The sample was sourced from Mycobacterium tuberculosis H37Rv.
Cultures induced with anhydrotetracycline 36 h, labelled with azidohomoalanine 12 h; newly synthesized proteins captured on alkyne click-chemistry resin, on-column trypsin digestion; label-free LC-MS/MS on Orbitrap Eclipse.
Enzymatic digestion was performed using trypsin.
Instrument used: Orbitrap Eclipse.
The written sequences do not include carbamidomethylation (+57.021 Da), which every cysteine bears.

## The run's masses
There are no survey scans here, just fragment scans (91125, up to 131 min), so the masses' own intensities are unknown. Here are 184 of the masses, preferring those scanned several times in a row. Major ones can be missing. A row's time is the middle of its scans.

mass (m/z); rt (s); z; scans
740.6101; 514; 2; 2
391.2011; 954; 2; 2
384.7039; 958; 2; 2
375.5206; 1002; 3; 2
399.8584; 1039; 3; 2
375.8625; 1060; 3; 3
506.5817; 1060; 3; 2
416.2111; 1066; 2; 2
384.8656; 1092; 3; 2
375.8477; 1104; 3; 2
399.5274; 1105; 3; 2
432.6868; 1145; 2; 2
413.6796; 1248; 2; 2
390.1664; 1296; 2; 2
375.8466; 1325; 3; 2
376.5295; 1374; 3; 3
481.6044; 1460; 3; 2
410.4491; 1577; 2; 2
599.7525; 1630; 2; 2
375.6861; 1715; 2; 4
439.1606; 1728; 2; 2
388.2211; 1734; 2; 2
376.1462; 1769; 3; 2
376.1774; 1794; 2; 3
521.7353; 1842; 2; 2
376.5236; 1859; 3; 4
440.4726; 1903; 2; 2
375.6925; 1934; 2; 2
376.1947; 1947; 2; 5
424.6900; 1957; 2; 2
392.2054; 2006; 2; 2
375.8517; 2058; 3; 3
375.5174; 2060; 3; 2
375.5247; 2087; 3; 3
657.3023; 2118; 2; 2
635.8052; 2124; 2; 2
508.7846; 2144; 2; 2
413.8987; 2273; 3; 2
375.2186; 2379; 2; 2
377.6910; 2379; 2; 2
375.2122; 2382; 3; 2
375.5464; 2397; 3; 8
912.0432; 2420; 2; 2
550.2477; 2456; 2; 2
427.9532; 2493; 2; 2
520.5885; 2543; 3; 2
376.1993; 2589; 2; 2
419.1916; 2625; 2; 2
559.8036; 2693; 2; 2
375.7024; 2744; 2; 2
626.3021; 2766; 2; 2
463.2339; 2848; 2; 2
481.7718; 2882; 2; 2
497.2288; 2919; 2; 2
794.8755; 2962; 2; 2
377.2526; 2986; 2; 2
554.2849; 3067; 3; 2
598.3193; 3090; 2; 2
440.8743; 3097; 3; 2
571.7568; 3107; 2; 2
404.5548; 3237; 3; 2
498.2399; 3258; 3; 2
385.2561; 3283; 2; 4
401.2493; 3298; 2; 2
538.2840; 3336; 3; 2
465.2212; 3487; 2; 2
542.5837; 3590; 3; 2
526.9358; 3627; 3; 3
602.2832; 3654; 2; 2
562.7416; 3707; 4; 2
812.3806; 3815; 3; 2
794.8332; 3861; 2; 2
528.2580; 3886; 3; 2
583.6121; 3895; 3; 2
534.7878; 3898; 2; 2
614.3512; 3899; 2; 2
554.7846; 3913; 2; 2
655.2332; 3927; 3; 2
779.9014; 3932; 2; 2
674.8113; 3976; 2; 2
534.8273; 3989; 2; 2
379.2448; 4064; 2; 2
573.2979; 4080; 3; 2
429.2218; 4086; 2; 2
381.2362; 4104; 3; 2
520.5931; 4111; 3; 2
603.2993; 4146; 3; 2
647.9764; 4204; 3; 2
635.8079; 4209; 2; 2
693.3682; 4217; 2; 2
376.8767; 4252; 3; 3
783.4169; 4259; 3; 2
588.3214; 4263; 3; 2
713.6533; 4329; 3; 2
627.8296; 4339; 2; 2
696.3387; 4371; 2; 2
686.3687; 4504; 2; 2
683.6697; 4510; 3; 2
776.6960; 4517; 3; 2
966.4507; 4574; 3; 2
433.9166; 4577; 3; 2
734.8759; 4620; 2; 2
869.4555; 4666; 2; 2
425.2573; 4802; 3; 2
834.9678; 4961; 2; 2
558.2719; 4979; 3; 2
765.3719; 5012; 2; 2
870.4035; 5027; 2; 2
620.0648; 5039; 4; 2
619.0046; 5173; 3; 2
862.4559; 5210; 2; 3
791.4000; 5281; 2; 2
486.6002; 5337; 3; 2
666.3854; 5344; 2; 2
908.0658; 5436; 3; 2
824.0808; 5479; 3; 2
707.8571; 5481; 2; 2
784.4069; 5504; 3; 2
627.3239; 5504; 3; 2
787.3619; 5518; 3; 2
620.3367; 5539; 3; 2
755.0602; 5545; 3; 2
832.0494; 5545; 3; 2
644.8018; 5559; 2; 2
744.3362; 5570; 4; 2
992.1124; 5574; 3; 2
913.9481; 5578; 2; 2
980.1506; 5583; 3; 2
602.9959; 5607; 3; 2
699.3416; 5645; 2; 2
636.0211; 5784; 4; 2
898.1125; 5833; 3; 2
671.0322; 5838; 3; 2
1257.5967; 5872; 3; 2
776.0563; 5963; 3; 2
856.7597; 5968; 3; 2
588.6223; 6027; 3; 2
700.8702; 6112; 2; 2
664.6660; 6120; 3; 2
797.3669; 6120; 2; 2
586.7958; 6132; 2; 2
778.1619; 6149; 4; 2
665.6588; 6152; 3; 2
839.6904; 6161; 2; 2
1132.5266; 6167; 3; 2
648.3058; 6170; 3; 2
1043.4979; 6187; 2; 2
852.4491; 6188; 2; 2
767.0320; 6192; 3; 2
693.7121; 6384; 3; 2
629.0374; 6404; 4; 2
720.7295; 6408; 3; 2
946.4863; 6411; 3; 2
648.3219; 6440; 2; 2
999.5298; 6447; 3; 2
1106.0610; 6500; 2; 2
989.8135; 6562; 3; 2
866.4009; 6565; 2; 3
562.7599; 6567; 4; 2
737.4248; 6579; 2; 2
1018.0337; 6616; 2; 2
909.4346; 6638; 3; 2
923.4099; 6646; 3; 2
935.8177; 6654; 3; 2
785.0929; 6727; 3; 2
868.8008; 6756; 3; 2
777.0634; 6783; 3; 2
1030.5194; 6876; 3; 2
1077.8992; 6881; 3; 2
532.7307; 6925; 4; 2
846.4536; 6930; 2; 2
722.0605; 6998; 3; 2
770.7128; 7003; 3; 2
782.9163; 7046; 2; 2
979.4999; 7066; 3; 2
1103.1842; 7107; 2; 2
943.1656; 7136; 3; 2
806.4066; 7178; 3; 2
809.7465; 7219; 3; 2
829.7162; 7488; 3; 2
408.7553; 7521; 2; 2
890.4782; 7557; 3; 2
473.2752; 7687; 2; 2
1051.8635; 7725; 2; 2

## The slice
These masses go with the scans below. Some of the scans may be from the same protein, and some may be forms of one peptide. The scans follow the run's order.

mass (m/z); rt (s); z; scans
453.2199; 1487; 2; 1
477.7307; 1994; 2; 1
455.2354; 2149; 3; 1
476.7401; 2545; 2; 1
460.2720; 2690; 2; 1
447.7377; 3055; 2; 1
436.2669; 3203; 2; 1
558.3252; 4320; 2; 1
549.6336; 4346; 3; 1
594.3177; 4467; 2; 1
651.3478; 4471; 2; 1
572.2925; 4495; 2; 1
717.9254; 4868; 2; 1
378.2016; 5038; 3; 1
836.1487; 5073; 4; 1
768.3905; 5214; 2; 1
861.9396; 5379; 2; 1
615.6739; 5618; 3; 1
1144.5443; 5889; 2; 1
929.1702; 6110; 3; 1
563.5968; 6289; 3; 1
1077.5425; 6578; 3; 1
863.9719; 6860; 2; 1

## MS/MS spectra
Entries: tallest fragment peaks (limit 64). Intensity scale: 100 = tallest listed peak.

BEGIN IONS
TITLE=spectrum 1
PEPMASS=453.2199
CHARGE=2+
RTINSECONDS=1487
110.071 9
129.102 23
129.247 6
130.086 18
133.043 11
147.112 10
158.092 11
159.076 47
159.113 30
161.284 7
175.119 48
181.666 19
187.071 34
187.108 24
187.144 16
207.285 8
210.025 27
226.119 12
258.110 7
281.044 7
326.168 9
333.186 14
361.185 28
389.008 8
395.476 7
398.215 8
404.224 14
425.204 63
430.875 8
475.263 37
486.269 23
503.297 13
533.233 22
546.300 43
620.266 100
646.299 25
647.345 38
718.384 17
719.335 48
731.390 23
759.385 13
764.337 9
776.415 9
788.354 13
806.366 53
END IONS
Explained peaks:
y6: 620.266
y8: 806.366
y1: 175.119
y7: 719.335
a2: 159.113
y3: 361.185
b2: 187.108
y5: 533.233
y8-H2O: 788.354
y1-NH3: 158.092
Likeliest peptide: VSVSGDADR, confident, 99%
Apparently also in the isolation window: DAATAAASAR/2 at m/z 452.73, with b2 187.071, b3 258.110, y3 333.186, y4 404.224, y5 475.263, y6 546.300, y7 647.345, y8 718.384

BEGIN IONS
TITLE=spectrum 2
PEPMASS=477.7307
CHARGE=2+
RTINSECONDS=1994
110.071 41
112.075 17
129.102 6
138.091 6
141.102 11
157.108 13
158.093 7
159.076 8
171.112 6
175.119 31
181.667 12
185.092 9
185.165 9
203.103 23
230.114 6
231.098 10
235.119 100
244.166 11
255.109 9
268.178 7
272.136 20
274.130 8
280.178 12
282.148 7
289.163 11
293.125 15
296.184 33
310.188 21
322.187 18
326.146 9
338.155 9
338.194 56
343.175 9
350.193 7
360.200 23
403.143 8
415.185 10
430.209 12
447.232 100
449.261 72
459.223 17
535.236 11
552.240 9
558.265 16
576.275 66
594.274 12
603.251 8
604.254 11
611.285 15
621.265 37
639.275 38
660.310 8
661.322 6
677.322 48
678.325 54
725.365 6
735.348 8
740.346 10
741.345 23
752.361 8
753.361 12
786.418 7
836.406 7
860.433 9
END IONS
Explained peaks: no ion series assigned
Likeliest peptide: not identified
Seems to contain ions of: HPTTDSLTESANR/3 at m/z 476.90, with y1 175.119, b2 235.119, y2 289.163, y3 360.200, y4 447.232, b5 552.240, y5 576.275, b6 639.275, y6 677.322, b7 752.361

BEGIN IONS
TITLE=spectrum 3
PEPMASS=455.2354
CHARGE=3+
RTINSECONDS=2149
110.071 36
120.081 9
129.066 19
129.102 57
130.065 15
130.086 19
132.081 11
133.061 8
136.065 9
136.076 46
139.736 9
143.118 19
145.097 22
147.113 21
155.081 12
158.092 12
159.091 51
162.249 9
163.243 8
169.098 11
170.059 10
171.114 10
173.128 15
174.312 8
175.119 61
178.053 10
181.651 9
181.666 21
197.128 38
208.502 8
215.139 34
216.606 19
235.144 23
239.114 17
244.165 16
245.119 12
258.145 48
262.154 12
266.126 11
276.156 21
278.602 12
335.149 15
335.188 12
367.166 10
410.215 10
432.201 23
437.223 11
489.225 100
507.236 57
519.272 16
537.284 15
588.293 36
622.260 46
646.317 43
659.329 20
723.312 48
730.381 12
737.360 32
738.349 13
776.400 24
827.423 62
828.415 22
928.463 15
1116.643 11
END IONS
Explained peaks:
y4: 489.225
y8: 827.423
y1: 175.119
immonium H: 110.071
y5: 588.293
b9: 776.400
y3: 432.201
y6: 659.329
y3(2+): 216.606
a2: 143.118
b6-H2O: 519.272
y9: 928.463
y2: 335.149
b6: 537.284
y7: 730.381
y1-NH3: 158.092
y4(2+): 245.119
internal-GAH: 266.126
b2: 171.114
Likeliest peptide: VAGAHTPAAVGPCR, confident, 99%

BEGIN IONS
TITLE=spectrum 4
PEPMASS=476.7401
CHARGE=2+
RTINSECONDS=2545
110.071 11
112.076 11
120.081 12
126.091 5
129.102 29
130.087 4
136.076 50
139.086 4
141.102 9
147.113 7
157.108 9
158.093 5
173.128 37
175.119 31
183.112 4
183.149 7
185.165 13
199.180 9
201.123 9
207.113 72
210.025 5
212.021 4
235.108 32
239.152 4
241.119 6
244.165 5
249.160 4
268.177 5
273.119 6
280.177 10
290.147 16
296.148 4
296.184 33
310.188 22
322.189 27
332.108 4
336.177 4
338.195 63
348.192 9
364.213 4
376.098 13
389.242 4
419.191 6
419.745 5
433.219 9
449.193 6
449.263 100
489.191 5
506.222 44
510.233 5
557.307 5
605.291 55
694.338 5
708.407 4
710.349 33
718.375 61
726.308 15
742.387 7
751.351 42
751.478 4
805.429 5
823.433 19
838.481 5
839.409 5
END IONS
Explained peaks:
a2: 207.113
y6: 718.375
y5: 605.291
immonium Y: 136.076
y4: 506.222
b2: 235.108
y1: 175.119
y2: 290.147
y1-H2O: 157.108
b3: 348.192
y2-NH3: 273.119
y3: 419.191
y1-NH3: 158.093
y4-NH3: 489.191
internal-SED: 332.108
Likeliest peptide: AYLVSEDR, confident, 99%

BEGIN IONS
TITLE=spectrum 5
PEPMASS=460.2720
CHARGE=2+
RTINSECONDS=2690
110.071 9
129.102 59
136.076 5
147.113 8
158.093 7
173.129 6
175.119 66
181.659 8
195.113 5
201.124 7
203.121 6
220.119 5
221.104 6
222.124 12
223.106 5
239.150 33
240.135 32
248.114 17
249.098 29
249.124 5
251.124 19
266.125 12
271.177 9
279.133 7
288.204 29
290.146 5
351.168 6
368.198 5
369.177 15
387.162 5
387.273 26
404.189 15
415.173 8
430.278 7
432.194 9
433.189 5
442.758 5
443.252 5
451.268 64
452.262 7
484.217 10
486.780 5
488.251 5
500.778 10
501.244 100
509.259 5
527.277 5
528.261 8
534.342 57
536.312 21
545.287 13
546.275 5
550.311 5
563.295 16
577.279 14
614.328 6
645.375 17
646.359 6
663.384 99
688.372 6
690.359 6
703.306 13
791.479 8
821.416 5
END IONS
Explained peaks:
y5: 663.384
y1: 175.119
precursor-H2O(2+): 451.268
y4: 534.342
b2-H2O: 239.150
b2-NH3: 240.135
y2: 288.204
y3: 387.273
y5-H2O: 645.375
b3-NH3: 369.177
y2-NH3: 271.177
y6: 791.479
y1-NH3: 158.093
b5-H2O: 614.328
y5-NH3: 646.359
b3-H2O: 368.198
Likeliest peptide: QKEFVLR, confident, 99%

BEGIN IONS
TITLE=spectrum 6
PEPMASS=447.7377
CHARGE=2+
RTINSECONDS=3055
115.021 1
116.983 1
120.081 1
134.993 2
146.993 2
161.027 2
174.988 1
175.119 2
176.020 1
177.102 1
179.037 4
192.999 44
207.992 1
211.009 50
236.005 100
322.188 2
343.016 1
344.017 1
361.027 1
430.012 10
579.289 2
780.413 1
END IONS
Explained peaks:
y1: 175.119
a2: 177.102
immonium F: 120.081
Likeliest peptide: GFTTVVDR, possible, 60%

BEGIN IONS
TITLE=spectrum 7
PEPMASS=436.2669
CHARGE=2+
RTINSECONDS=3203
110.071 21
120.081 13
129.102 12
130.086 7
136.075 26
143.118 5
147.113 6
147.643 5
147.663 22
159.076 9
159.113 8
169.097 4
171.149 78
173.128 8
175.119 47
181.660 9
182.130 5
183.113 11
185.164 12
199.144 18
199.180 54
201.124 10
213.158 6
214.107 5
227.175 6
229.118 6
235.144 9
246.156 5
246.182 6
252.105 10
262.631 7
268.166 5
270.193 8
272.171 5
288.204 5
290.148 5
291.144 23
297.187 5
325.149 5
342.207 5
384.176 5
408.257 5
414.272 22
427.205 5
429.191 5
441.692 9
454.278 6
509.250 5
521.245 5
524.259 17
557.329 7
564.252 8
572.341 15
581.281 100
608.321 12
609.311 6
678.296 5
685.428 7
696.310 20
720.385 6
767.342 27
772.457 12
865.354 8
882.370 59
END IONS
Explained peaks:
y4: 414.272
y6: 572.341
y1-H2O: 129.102
y8: 772.457
a2: 159.113
y1-NH3: 130.086
y7: 685.428
y1: 147.113
y2: 246.182
b2-H2O: 169.097
Likeliest peptide: VSLSAPAVK, probable, 90%

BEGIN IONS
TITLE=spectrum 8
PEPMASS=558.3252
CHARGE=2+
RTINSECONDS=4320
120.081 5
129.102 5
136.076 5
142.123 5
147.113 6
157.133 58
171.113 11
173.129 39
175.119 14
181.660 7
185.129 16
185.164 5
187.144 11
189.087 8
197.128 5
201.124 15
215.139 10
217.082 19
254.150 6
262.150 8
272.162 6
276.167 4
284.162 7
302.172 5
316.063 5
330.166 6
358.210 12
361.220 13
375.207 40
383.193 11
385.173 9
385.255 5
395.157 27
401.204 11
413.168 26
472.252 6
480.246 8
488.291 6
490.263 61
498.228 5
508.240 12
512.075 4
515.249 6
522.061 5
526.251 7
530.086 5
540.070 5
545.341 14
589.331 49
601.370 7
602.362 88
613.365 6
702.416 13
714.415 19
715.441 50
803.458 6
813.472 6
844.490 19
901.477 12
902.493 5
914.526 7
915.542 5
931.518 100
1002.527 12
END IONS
Explained peaks:
y9: 931.518
y6: 602.362
a2: 157.133
y7: 715.441
internal-IS-CO: 173.129
internal-SE: 217.082
y8: 844.490
b2: 185.129
internal-IS: 201.124
y1: 175.119
y5: 545.341
y3-NH3: 358.210
b4-H2O: 383.193
b4: 401.204
internal-IG: 171.113
internal-SE-CO: 189.087
b3-H2O: 254.150
b3: 272.162
y2: 276.167
Likeliest peptide: AISEIGGLVTR, confident, 99%
Apparently also in the isolation window: ITDNALIPMK/2 at m/z 558.31, with y1 147.113, b2 215.139, b3 330.166, y3 375.207, y4 488.291, b5 515.249, y5 601.370, y8 901.477, y9 1002.527

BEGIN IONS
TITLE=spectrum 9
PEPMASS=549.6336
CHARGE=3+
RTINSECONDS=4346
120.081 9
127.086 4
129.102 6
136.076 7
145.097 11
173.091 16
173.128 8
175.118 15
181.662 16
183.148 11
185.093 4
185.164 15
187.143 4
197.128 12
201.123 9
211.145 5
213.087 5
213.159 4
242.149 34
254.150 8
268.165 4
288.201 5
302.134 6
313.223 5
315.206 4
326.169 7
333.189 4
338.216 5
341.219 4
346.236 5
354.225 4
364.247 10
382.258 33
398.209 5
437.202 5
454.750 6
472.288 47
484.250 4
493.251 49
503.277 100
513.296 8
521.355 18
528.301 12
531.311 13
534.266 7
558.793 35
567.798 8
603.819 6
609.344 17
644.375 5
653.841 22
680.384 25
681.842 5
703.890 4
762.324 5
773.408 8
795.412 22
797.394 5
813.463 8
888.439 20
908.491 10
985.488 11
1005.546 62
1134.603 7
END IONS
Explained peaks:
y9(2+): 503.277
y9: 1005.546
y4: 472.288
y10-H2O(2+): 558.793
b3: 242.149
y6: 680.384
y7: 795.412
y12(2+): 653.841
y5: 609.344
internal-TA: 173.091
y1: 175.118
internal-LV-CO: 185.164
internal-TA-CO: 145.097
internal-PL-CO: 183.148
y8: 908.491
internal-VT: 201.123
y10(2+): 567.798
b6: 513.296
internal-VT-CO: 173.128
internal-PLD: 326.169
internal-PLDAH: 534.266
y8(2+): 454.750
internal-TAE: 302.134
internal-PL: 211.145
y7(2+): 398.209
a4: 313.223
y2: 288.201
internal-LV: 213.159
b4: 341.219
internal-PS: 185.093
Likeliest peptide: GALVTAEPLDAHPSLR, confident, 99%

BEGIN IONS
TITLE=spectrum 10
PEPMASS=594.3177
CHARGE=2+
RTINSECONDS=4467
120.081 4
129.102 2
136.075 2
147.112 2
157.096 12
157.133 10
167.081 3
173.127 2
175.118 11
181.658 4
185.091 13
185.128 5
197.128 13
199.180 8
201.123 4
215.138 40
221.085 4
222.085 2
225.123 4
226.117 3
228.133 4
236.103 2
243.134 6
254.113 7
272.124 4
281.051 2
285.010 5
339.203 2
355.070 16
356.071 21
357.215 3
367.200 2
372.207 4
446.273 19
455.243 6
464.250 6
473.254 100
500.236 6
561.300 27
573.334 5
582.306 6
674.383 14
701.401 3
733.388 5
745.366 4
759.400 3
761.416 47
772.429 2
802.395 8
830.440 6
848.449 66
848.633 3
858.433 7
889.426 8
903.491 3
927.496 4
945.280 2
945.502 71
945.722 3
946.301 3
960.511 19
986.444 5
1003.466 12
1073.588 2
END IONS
Explained peaks:
y9(2+): 473.254
y9: 945.502
y8: 848.449
y7: 761.416
a2: 215.138
y5: 561.300
y4: 446.273
y6: 674.383
internal-PS: 185.091
internal-PS-CO: 157.096
y1: 175.118
internal-AL-CO: 157.133
internal-PSS-H2O: 254.113
internal-PSSLD: 500.236
y8-H2O: 830.440
b2: 243.134
y9-H2O(2+): 464.250
internal-AL: 185.128
y7-H2O(2+): 372.207
internal-PSS: 272.124
b2-H2O: 225.123
y9-H2O: 927.496
internal-SL: 201.123
internal-PS-H2O: 167.081
internal-SL-CO: 173.127
Likeliest peptide: ELPSSLDSALR, confident, 99%

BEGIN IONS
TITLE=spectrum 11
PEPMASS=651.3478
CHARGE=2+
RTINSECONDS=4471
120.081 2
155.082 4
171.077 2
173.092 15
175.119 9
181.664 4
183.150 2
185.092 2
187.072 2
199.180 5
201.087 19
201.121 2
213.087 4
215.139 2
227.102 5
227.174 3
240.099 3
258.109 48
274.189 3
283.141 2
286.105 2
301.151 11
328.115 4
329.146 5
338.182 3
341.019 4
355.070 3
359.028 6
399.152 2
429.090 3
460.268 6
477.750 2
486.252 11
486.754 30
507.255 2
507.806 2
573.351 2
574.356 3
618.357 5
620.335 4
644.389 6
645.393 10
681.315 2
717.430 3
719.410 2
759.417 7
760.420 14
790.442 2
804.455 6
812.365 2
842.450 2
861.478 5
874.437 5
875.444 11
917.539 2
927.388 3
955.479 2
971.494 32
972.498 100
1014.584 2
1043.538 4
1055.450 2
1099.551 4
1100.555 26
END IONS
Explained peaks:
y1: 175.119
y7: 804.455
y5: 618.357
y6: 717.430
y9(2+): 507.806
y9: 1014.584
y8: 917.539
Likeliest peptide: GDNPLSVTTQLR isolated at M+1, probable, 85%

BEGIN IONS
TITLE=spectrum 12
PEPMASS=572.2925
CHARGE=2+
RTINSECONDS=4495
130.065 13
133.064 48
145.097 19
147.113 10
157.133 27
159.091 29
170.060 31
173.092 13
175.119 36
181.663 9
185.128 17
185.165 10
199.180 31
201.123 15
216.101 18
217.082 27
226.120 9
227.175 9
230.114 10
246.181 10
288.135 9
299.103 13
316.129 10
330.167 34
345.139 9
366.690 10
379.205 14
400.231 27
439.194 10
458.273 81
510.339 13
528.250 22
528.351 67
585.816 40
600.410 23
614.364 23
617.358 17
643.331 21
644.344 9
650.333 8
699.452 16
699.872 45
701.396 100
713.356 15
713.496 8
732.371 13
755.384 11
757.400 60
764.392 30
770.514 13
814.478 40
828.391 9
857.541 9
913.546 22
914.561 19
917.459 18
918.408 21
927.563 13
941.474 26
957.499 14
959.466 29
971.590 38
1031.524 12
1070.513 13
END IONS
Explained peaks:
y6: 757.400
y1: 175.119
y8: 959.466
immonium W: 159.091
a2: 157.133
y5-NH3: 643.331
b2: 185.128
y6(2+): 379.205
Likeliest peptide: LASDPEGWIR, unlikely, 25%
Apparently also in the isolation window: ATGGSGLGLAIVK/2 at m/z 572.34, with y1 147.113, b2 173.092, b3 230.114, y2 246.181, y6 600.410, y7 713.496, y8 770.514, y9 857.541, y11 971.590

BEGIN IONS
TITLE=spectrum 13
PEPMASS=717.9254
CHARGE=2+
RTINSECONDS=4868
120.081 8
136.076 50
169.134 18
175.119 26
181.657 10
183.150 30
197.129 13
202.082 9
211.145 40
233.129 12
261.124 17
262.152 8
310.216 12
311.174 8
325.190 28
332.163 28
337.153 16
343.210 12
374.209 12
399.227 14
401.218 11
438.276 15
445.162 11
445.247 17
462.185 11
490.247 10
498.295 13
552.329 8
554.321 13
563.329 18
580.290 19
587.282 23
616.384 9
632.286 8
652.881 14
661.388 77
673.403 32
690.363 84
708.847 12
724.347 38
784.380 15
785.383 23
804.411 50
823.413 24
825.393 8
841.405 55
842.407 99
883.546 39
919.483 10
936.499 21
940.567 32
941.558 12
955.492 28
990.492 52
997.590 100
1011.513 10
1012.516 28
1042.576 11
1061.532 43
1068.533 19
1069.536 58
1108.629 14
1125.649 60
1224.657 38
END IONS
Explained peaks:
y11: 997.590
y14(2+): 661.388
y12: 1125.649
b2: 211.145
y9: 883.546
y7: 673.403
y10: 940.567
a2: 183.150
internal-PVQ: 325.190
y1: 175.119
y12(2+): 563.329
b4: 438.276
y12-NH3: 1108.629
y14-NH3(2+): 652.881
y12-H2O(2+): 554.321
b3: 310.216
y6: 616.384
y2: 262.152
Likeliest peptide: IPVQGGPIGGIAISR, confident, 99%
Apparently also in the isolation window: LGLDVLVHGEPER/2 at m/z 717.39, with b4 399.227, y3 401.218, b5 498.295, y5 587.282, y6 724.347, y7 823.413, y8 936.499

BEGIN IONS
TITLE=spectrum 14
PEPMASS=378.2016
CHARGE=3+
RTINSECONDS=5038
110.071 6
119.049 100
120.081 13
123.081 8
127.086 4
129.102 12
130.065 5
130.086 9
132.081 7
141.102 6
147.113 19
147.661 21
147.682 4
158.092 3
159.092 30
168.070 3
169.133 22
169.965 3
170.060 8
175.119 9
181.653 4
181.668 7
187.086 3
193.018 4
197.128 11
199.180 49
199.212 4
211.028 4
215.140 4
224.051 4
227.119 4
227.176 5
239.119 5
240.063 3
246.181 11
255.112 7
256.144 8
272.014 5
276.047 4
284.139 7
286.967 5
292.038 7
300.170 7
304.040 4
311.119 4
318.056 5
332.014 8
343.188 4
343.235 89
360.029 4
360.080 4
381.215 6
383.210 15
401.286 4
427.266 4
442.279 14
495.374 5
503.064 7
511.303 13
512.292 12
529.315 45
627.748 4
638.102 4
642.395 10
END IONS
Explained peaks: no ion series assigned
Likeliest peptide: no reliable match

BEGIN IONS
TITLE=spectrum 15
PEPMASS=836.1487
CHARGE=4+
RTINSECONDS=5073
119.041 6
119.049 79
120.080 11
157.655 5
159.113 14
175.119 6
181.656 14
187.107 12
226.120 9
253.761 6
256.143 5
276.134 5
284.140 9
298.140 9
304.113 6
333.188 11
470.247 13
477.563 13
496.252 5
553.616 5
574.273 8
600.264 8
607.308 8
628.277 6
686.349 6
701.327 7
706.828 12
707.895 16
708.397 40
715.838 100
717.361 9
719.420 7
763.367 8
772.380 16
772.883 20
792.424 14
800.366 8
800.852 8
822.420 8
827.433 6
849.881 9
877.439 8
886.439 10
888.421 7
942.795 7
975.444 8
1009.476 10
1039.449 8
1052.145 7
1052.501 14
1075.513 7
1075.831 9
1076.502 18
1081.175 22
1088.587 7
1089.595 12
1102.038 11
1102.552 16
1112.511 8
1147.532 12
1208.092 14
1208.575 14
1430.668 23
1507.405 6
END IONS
Explained peaks:
y13(2+): 715.838
y13: 1430.668
y30(3+): 1081.175
y14(2+)+i: 772.883
y10: 1076.502
y14(2+): 772.380
y22(2+): 1208.092
a2: 159.113
y13(3+): 477.563
y4: 470.247
y11: 1147.532
b2: 187.107
y13-H2O(2+): 706.828
immonium F: 120.080
y20(2+): 1102.038
y3: 333.188
b3-H2O: 298.140
b16(2+): 849.881
internal-PW: 284.140
y9: 975.444
y14-H2O(2+): 763.367
y16-NH3(2+): 877.439
y11(2+): 574.273
y5: 607.308
y8: 888.421
internal-SES: 304.113
y1: 175.119
internal-PW-CO: 256.143
internal-FQ: 276.134
Likeliest peptide: VSESDTVAHPDPSTFQVLPWATSSGHHHSAR isolated at M+1, probable, 95%

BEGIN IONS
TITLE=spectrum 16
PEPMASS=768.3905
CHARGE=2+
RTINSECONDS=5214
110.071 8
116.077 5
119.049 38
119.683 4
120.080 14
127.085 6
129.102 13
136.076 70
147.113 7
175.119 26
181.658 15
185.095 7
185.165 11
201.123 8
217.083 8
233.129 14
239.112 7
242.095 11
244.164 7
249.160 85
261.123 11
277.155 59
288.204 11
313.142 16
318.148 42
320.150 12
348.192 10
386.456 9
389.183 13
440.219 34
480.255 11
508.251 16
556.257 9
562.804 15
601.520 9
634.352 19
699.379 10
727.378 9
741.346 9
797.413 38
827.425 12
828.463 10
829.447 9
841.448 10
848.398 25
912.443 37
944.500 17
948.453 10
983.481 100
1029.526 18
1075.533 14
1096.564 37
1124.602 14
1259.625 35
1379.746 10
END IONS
Explained peaks:
y9: 983.481
a2: 249.160
immonium Y: 136.076
b2: 277.155
y7: 797.413
y10: 1096.564
y8: 912.443
y11: 1259.625
b3: 440.219
y1: 175.119
y6: 634.352
internal-YIA: 348.192
Likeliest peptide: YLYIADYSGTITR, confident, 99%

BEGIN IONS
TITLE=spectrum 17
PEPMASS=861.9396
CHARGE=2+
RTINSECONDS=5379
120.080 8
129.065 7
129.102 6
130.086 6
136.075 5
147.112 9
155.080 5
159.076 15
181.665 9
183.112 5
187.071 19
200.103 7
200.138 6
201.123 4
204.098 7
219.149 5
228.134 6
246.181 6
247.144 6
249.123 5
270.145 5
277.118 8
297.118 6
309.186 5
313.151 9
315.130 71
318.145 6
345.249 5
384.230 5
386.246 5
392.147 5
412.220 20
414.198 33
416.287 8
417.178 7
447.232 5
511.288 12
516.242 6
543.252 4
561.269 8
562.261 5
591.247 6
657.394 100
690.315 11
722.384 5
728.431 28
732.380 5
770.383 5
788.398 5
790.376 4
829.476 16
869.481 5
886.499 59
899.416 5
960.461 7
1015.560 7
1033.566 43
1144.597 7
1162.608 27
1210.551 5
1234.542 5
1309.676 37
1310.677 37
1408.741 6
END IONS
Explained peaks:
y7: 657.394
b3: 315.130
y10: 886.499
y11: 1033.566
y13+i: 1310.677
y13: 1309.676
b4: 414.198
y8: 728.431
y12: 1162.608
internal-PGSAV: 412.220
b2: 187.071
y9: 829.476
a2: 159.076
internal-PGSAVV: 511.288
b6: 690.315
internal-APGS: 313.151
y1: 147.112
immonium F: 120.080
y4: 416.287
internal-FE: 277.118
b5: 561.269
y12-H2O: 1144.597
internal-AQ: 200.103
y11-H2O: 1015.560
y1-H2O: 129.102
internal-VF: 247.144
y1-NH3: 130.086
internal-QV-CO: 200.138
b3-H2O: 297.118
internal-QV: 228.134
y2: 246.181
y14: 1408.741
y10-NH3: 869.481
y3: 345.249
internal-VF-CO: 219.149
internal-FE-CO: 249.123
internal-PG: 155.080
internal-TAP: 270.145
b5-H2O: 543.252
Likeliest peptide: DAQVFEFGTAPGSAVVK, confident, 99%

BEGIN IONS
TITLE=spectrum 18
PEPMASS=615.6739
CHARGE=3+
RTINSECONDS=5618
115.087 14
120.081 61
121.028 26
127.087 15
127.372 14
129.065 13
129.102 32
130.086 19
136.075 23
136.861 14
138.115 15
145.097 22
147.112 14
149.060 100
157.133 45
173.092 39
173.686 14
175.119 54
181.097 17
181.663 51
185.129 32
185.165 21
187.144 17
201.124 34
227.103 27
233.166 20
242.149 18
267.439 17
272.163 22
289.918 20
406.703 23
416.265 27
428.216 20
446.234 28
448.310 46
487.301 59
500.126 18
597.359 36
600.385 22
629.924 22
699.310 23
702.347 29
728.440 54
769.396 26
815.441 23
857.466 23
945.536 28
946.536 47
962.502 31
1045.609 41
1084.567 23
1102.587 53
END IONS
Explained peaks:
y4: 487.301
y6: 728.440
y1: 175.119
y10: 1102.587
b2: 173.092
y3: 416.265
y10-H2O: 1084.567
a2: 145.097
b3: 272.163
y5: 600.385
internal-AVA: 242.149
Likeliest peptide: TAVASTIVSGTEQLALQR, probable, 90%

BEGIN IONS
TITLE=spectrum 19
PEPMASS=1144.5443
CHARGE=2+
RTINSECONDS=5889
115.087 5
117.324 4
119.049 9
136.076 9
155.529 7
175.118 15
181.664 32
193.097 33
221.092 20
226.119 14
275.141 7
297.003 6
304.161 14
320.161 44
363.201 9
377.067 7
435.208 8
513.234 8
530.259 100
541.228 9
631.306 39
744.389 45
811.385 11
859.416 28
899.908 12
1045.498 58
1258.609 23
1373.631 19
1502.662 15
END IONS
Explained peaks:
y4: 530.259
y8: 1045.498
y6: 744.389
b3: 320.161
y5: 631.306
a2: 193.097
y7: 859.416
y10: 1258.609
b2: 221.092
y11: 1373.631
y1: 175.118
y12: 1502.662
y2: 304.161
internal-PQ: 226.119
y15(2+): 899.908
immonium Y: 136.076
internal-PQAED: 541.228
y4-NH3: 513.234
Likeliest peptide: GYVLGPQAEDNVWDLTPEER, confident, 99%

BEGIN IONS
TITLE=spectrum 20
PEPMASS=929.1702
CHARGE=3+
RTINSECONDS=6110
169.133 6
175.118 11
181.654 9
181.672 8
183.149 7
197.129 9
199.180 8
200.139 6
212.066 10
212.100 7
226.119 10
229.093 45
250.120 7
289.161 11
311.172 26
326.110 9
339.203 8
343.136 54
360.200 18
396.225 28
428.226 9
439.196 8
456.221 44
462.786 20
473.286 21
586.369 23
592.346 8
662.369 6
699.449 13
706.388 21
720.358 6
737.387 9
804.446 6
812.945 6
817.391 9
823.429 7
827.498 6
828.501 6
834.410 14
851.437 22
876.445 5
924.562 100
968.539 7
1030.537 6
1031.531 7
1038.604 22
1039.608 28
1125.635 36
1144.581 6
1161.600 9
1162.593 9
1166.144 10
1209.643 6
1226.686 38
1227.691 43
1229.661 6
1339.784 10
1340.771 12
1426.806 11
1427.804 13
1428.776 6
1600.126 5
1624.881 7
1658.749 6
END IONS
Explained peaks:
y8: 924.562
b3: 343.136
b2: 229.093
b4: 456.221
y11+i: 1227.691
y11: 1226.686
y10: 1125.635
internal-PLAN: 396.225
y9+i: 1039.608
internal-NPV: 311.172
y5: 586.369
y9: 1038.604
b8: 851.437
y4: 473.286
y8(2+): 462.786
y3: 360.200
b8-NH3: 834.410
y13+i: 1427.804
y6: 699.449
y1: 175.118
y13: 1426.806
y2: 289.161
internal-PQ: 226.119
y12: 1339.784
b2-NH3: 212.066
b3-NH3: 326.110
b11: 1161.600
a4: 428.226
b7: 737.387
internal-PV: 197.129
b4-NH3: 439.196
internal-PQI: 339.203
internal-PLANPV: 592.346
y15: 1624.881
y11-NH3: 1209.643
y7+i: 828.501
y15-NH3(2+): 804.446
b7-NH3: 720.358
y7: 827.498
b10-NH3: 1030.537
b11-NH3: 1144.581
y15(2+): 812.945
internal-PV-CO: 169.133
Likeliest peptide: NNNLPLANPVNPTSITSNPQILLANR, confident, 99%

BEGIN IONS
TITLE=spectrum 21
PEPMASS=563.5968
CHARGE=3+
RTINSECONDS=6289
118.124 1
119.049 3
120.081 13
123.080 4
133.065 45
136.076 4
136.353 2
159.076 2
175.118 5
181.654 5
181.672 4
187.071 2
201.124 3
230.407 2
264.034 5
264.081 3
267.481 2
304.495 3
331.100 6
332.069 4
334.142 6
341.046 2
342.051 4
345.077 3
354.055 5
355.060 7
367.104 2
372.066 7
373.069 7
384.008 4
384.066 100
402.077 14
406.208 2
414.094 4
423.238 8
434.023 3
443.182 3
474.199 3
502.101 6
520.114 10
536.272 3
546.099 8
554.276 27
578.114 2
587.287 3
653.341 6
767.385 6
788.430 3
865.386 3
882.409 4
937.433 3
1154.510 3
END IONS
Explained peaks:
y4: 554.276
immonium F: 120.081
y3: 423.238
y6: 767.385
y5: 653.341
b3: 334.142
y1: 175.118
y7: 882.409
y4-H2O: 536.272
b6-H2O: 587.287
y7-NH3: 865.386
y10-NH3: 1154.510
y3-NH3: 406.208
Likeliest peptide: FADALSMADNVMTFR, confident, 99%

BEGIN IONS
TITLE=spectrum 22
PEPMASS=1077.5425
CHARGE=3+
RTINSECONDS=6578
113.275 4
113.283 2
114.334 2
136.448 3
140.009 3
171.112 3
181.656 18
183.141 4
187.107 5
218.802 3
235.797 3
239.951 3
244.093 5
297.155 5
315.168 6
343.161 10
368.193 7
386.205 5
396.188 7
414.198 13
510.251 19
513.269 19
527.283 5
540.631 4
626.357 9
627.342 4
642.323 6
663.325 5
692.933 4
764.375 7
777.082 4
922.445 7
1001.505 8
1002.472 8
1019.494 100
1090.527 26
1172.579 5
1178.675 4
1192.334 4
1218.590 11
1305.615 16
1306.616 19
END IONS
Explained peaks:
y9: 1019.494
y10: 1090.527
y9(2+): 510.251
b6: 513.269
y12+i: 1306.616
y12: 1305.615
b5: 414.198
y11: 1218.590
b4: 343.161
b7: 626.357
y9-NH3: 1002.472
y8: 922.445
b5-H2O: 396.188
y6: 764.375
a4: 315.168
b13: 1172.579
y5: 663.325
internal-VS: 187.107
a5: 386.205
b3: 244.093
internal-QAP: 297.155
internal-VA: 171.112
Likeliest peptide: GADVAVLDTTTGALIDVVDVSQAPGTTTQCVR, probable, 90%

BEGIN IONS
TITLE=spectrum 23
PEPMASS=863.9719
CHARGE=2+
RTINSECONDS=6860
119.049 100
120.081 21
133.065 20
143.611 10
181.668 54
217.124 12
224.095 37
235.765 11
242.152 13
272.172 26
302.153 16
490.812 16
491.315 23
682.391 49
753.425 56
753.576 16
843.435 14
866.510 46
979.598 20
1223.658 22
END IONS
Explained peaks:
y7: 753.425
y6: 682.391
y8: 866.510
y2: 272.172
y11: 1223.658
immonium F: 120.081
y9: 979.598
b3-H2O: 302.153
b8-H2O: 843.435
Likeliest peptide: FTAALDELLAPLAEPR, probable, 90%

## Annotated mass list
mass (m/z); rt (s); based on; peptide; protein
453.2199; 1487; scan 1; VSVSGDADR; Rv1057
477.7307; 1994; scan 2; unassigned; -
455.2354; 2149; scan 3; VAGAHTPAAVGPCR; lpqZ
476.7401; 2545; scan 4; AYLVSEDR; Rv1057
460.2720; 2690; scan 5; QKEFVLR; glnA2
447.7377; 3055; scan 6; GFTTVVDR (uncertain); Rv2324, if the peptide is right
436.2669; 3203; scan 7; VSLSAPAVK; Rv2324
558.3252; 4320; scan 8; AISEIGGLVTR; Rv1057
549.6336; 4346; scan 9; GALVTAEPLDAHPSLR; Helicase ATP-binding domain-containing protein (O50435)
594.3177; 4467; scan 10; ELPSSLDSALR; glnA2
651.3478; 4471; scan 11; GDNPLSVTTQLR isolated at M+1; Helicase ATP-binding domain-containing protein (O50435)
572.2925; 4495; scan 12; LASDPEGWIR (only a guess); Helicase ATP-binding domain-containing protein (O50435), if the peptide is right
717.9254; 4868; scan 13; IPVQGGPIGGIAISR; Rv1057
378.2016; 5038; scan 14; unassigned; -
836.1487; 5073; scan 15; VSESDTVAHPDPSTFQVLPWATSSGHHHSAR isolated at M+1; glnA2
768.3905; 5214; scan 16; YLYIADYSGTITR; Rv1057
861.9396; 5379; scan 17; DAQVFEFGTAPGSAVVK; Rv1057
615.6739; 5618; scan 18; TAVASTIVSGTEQLALQR; Rv1057
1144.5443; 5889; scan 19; GYVLGPQAEDNVWDLTPEER; glnA2
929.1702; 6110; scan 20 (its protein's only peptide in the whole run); NNNLPLANPVNPTSITSNPQILLANR; CysK protein (A0AAQ2U258) (rests on one peptide)
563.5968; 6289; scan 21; FADALSMADNVMTFR; glnA2
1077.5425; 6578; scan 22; GADVAVLDTTTGALIDVVDVSQAPGTTTQCVR; Rv1057
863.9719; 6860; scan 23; FTAALDELLAPLAEPR; Helicase ATP-binding domain-containing protein (O50435)

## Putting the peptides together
- Scans 1, 4, 8, 13, 16, 17, 18 and 22: 8 peptides of Seven-bladed beta-propeller protein Rv1057 (Rv1057, O53405). These scans cover residues 15-46, 147-178, 286-313 and 344-374 of its 393 residues.
- Scans 5, 10, 15, 19 and 21: 5 peptides of Glutamine synthetase (glnA2, P9WN37). These scans cover residues 4-10, 62-92, 201-215, 364-383 and 390-400 of its 446 residues.
- Scans 9, 11 and 23: 3 peptides of Helicase ATP-binding domain-containing protein (Rv1179c, O50435). These scans cover residues 494-509, 826-841 and 924-935 of its 939 residues. Scan 12 may belong here too.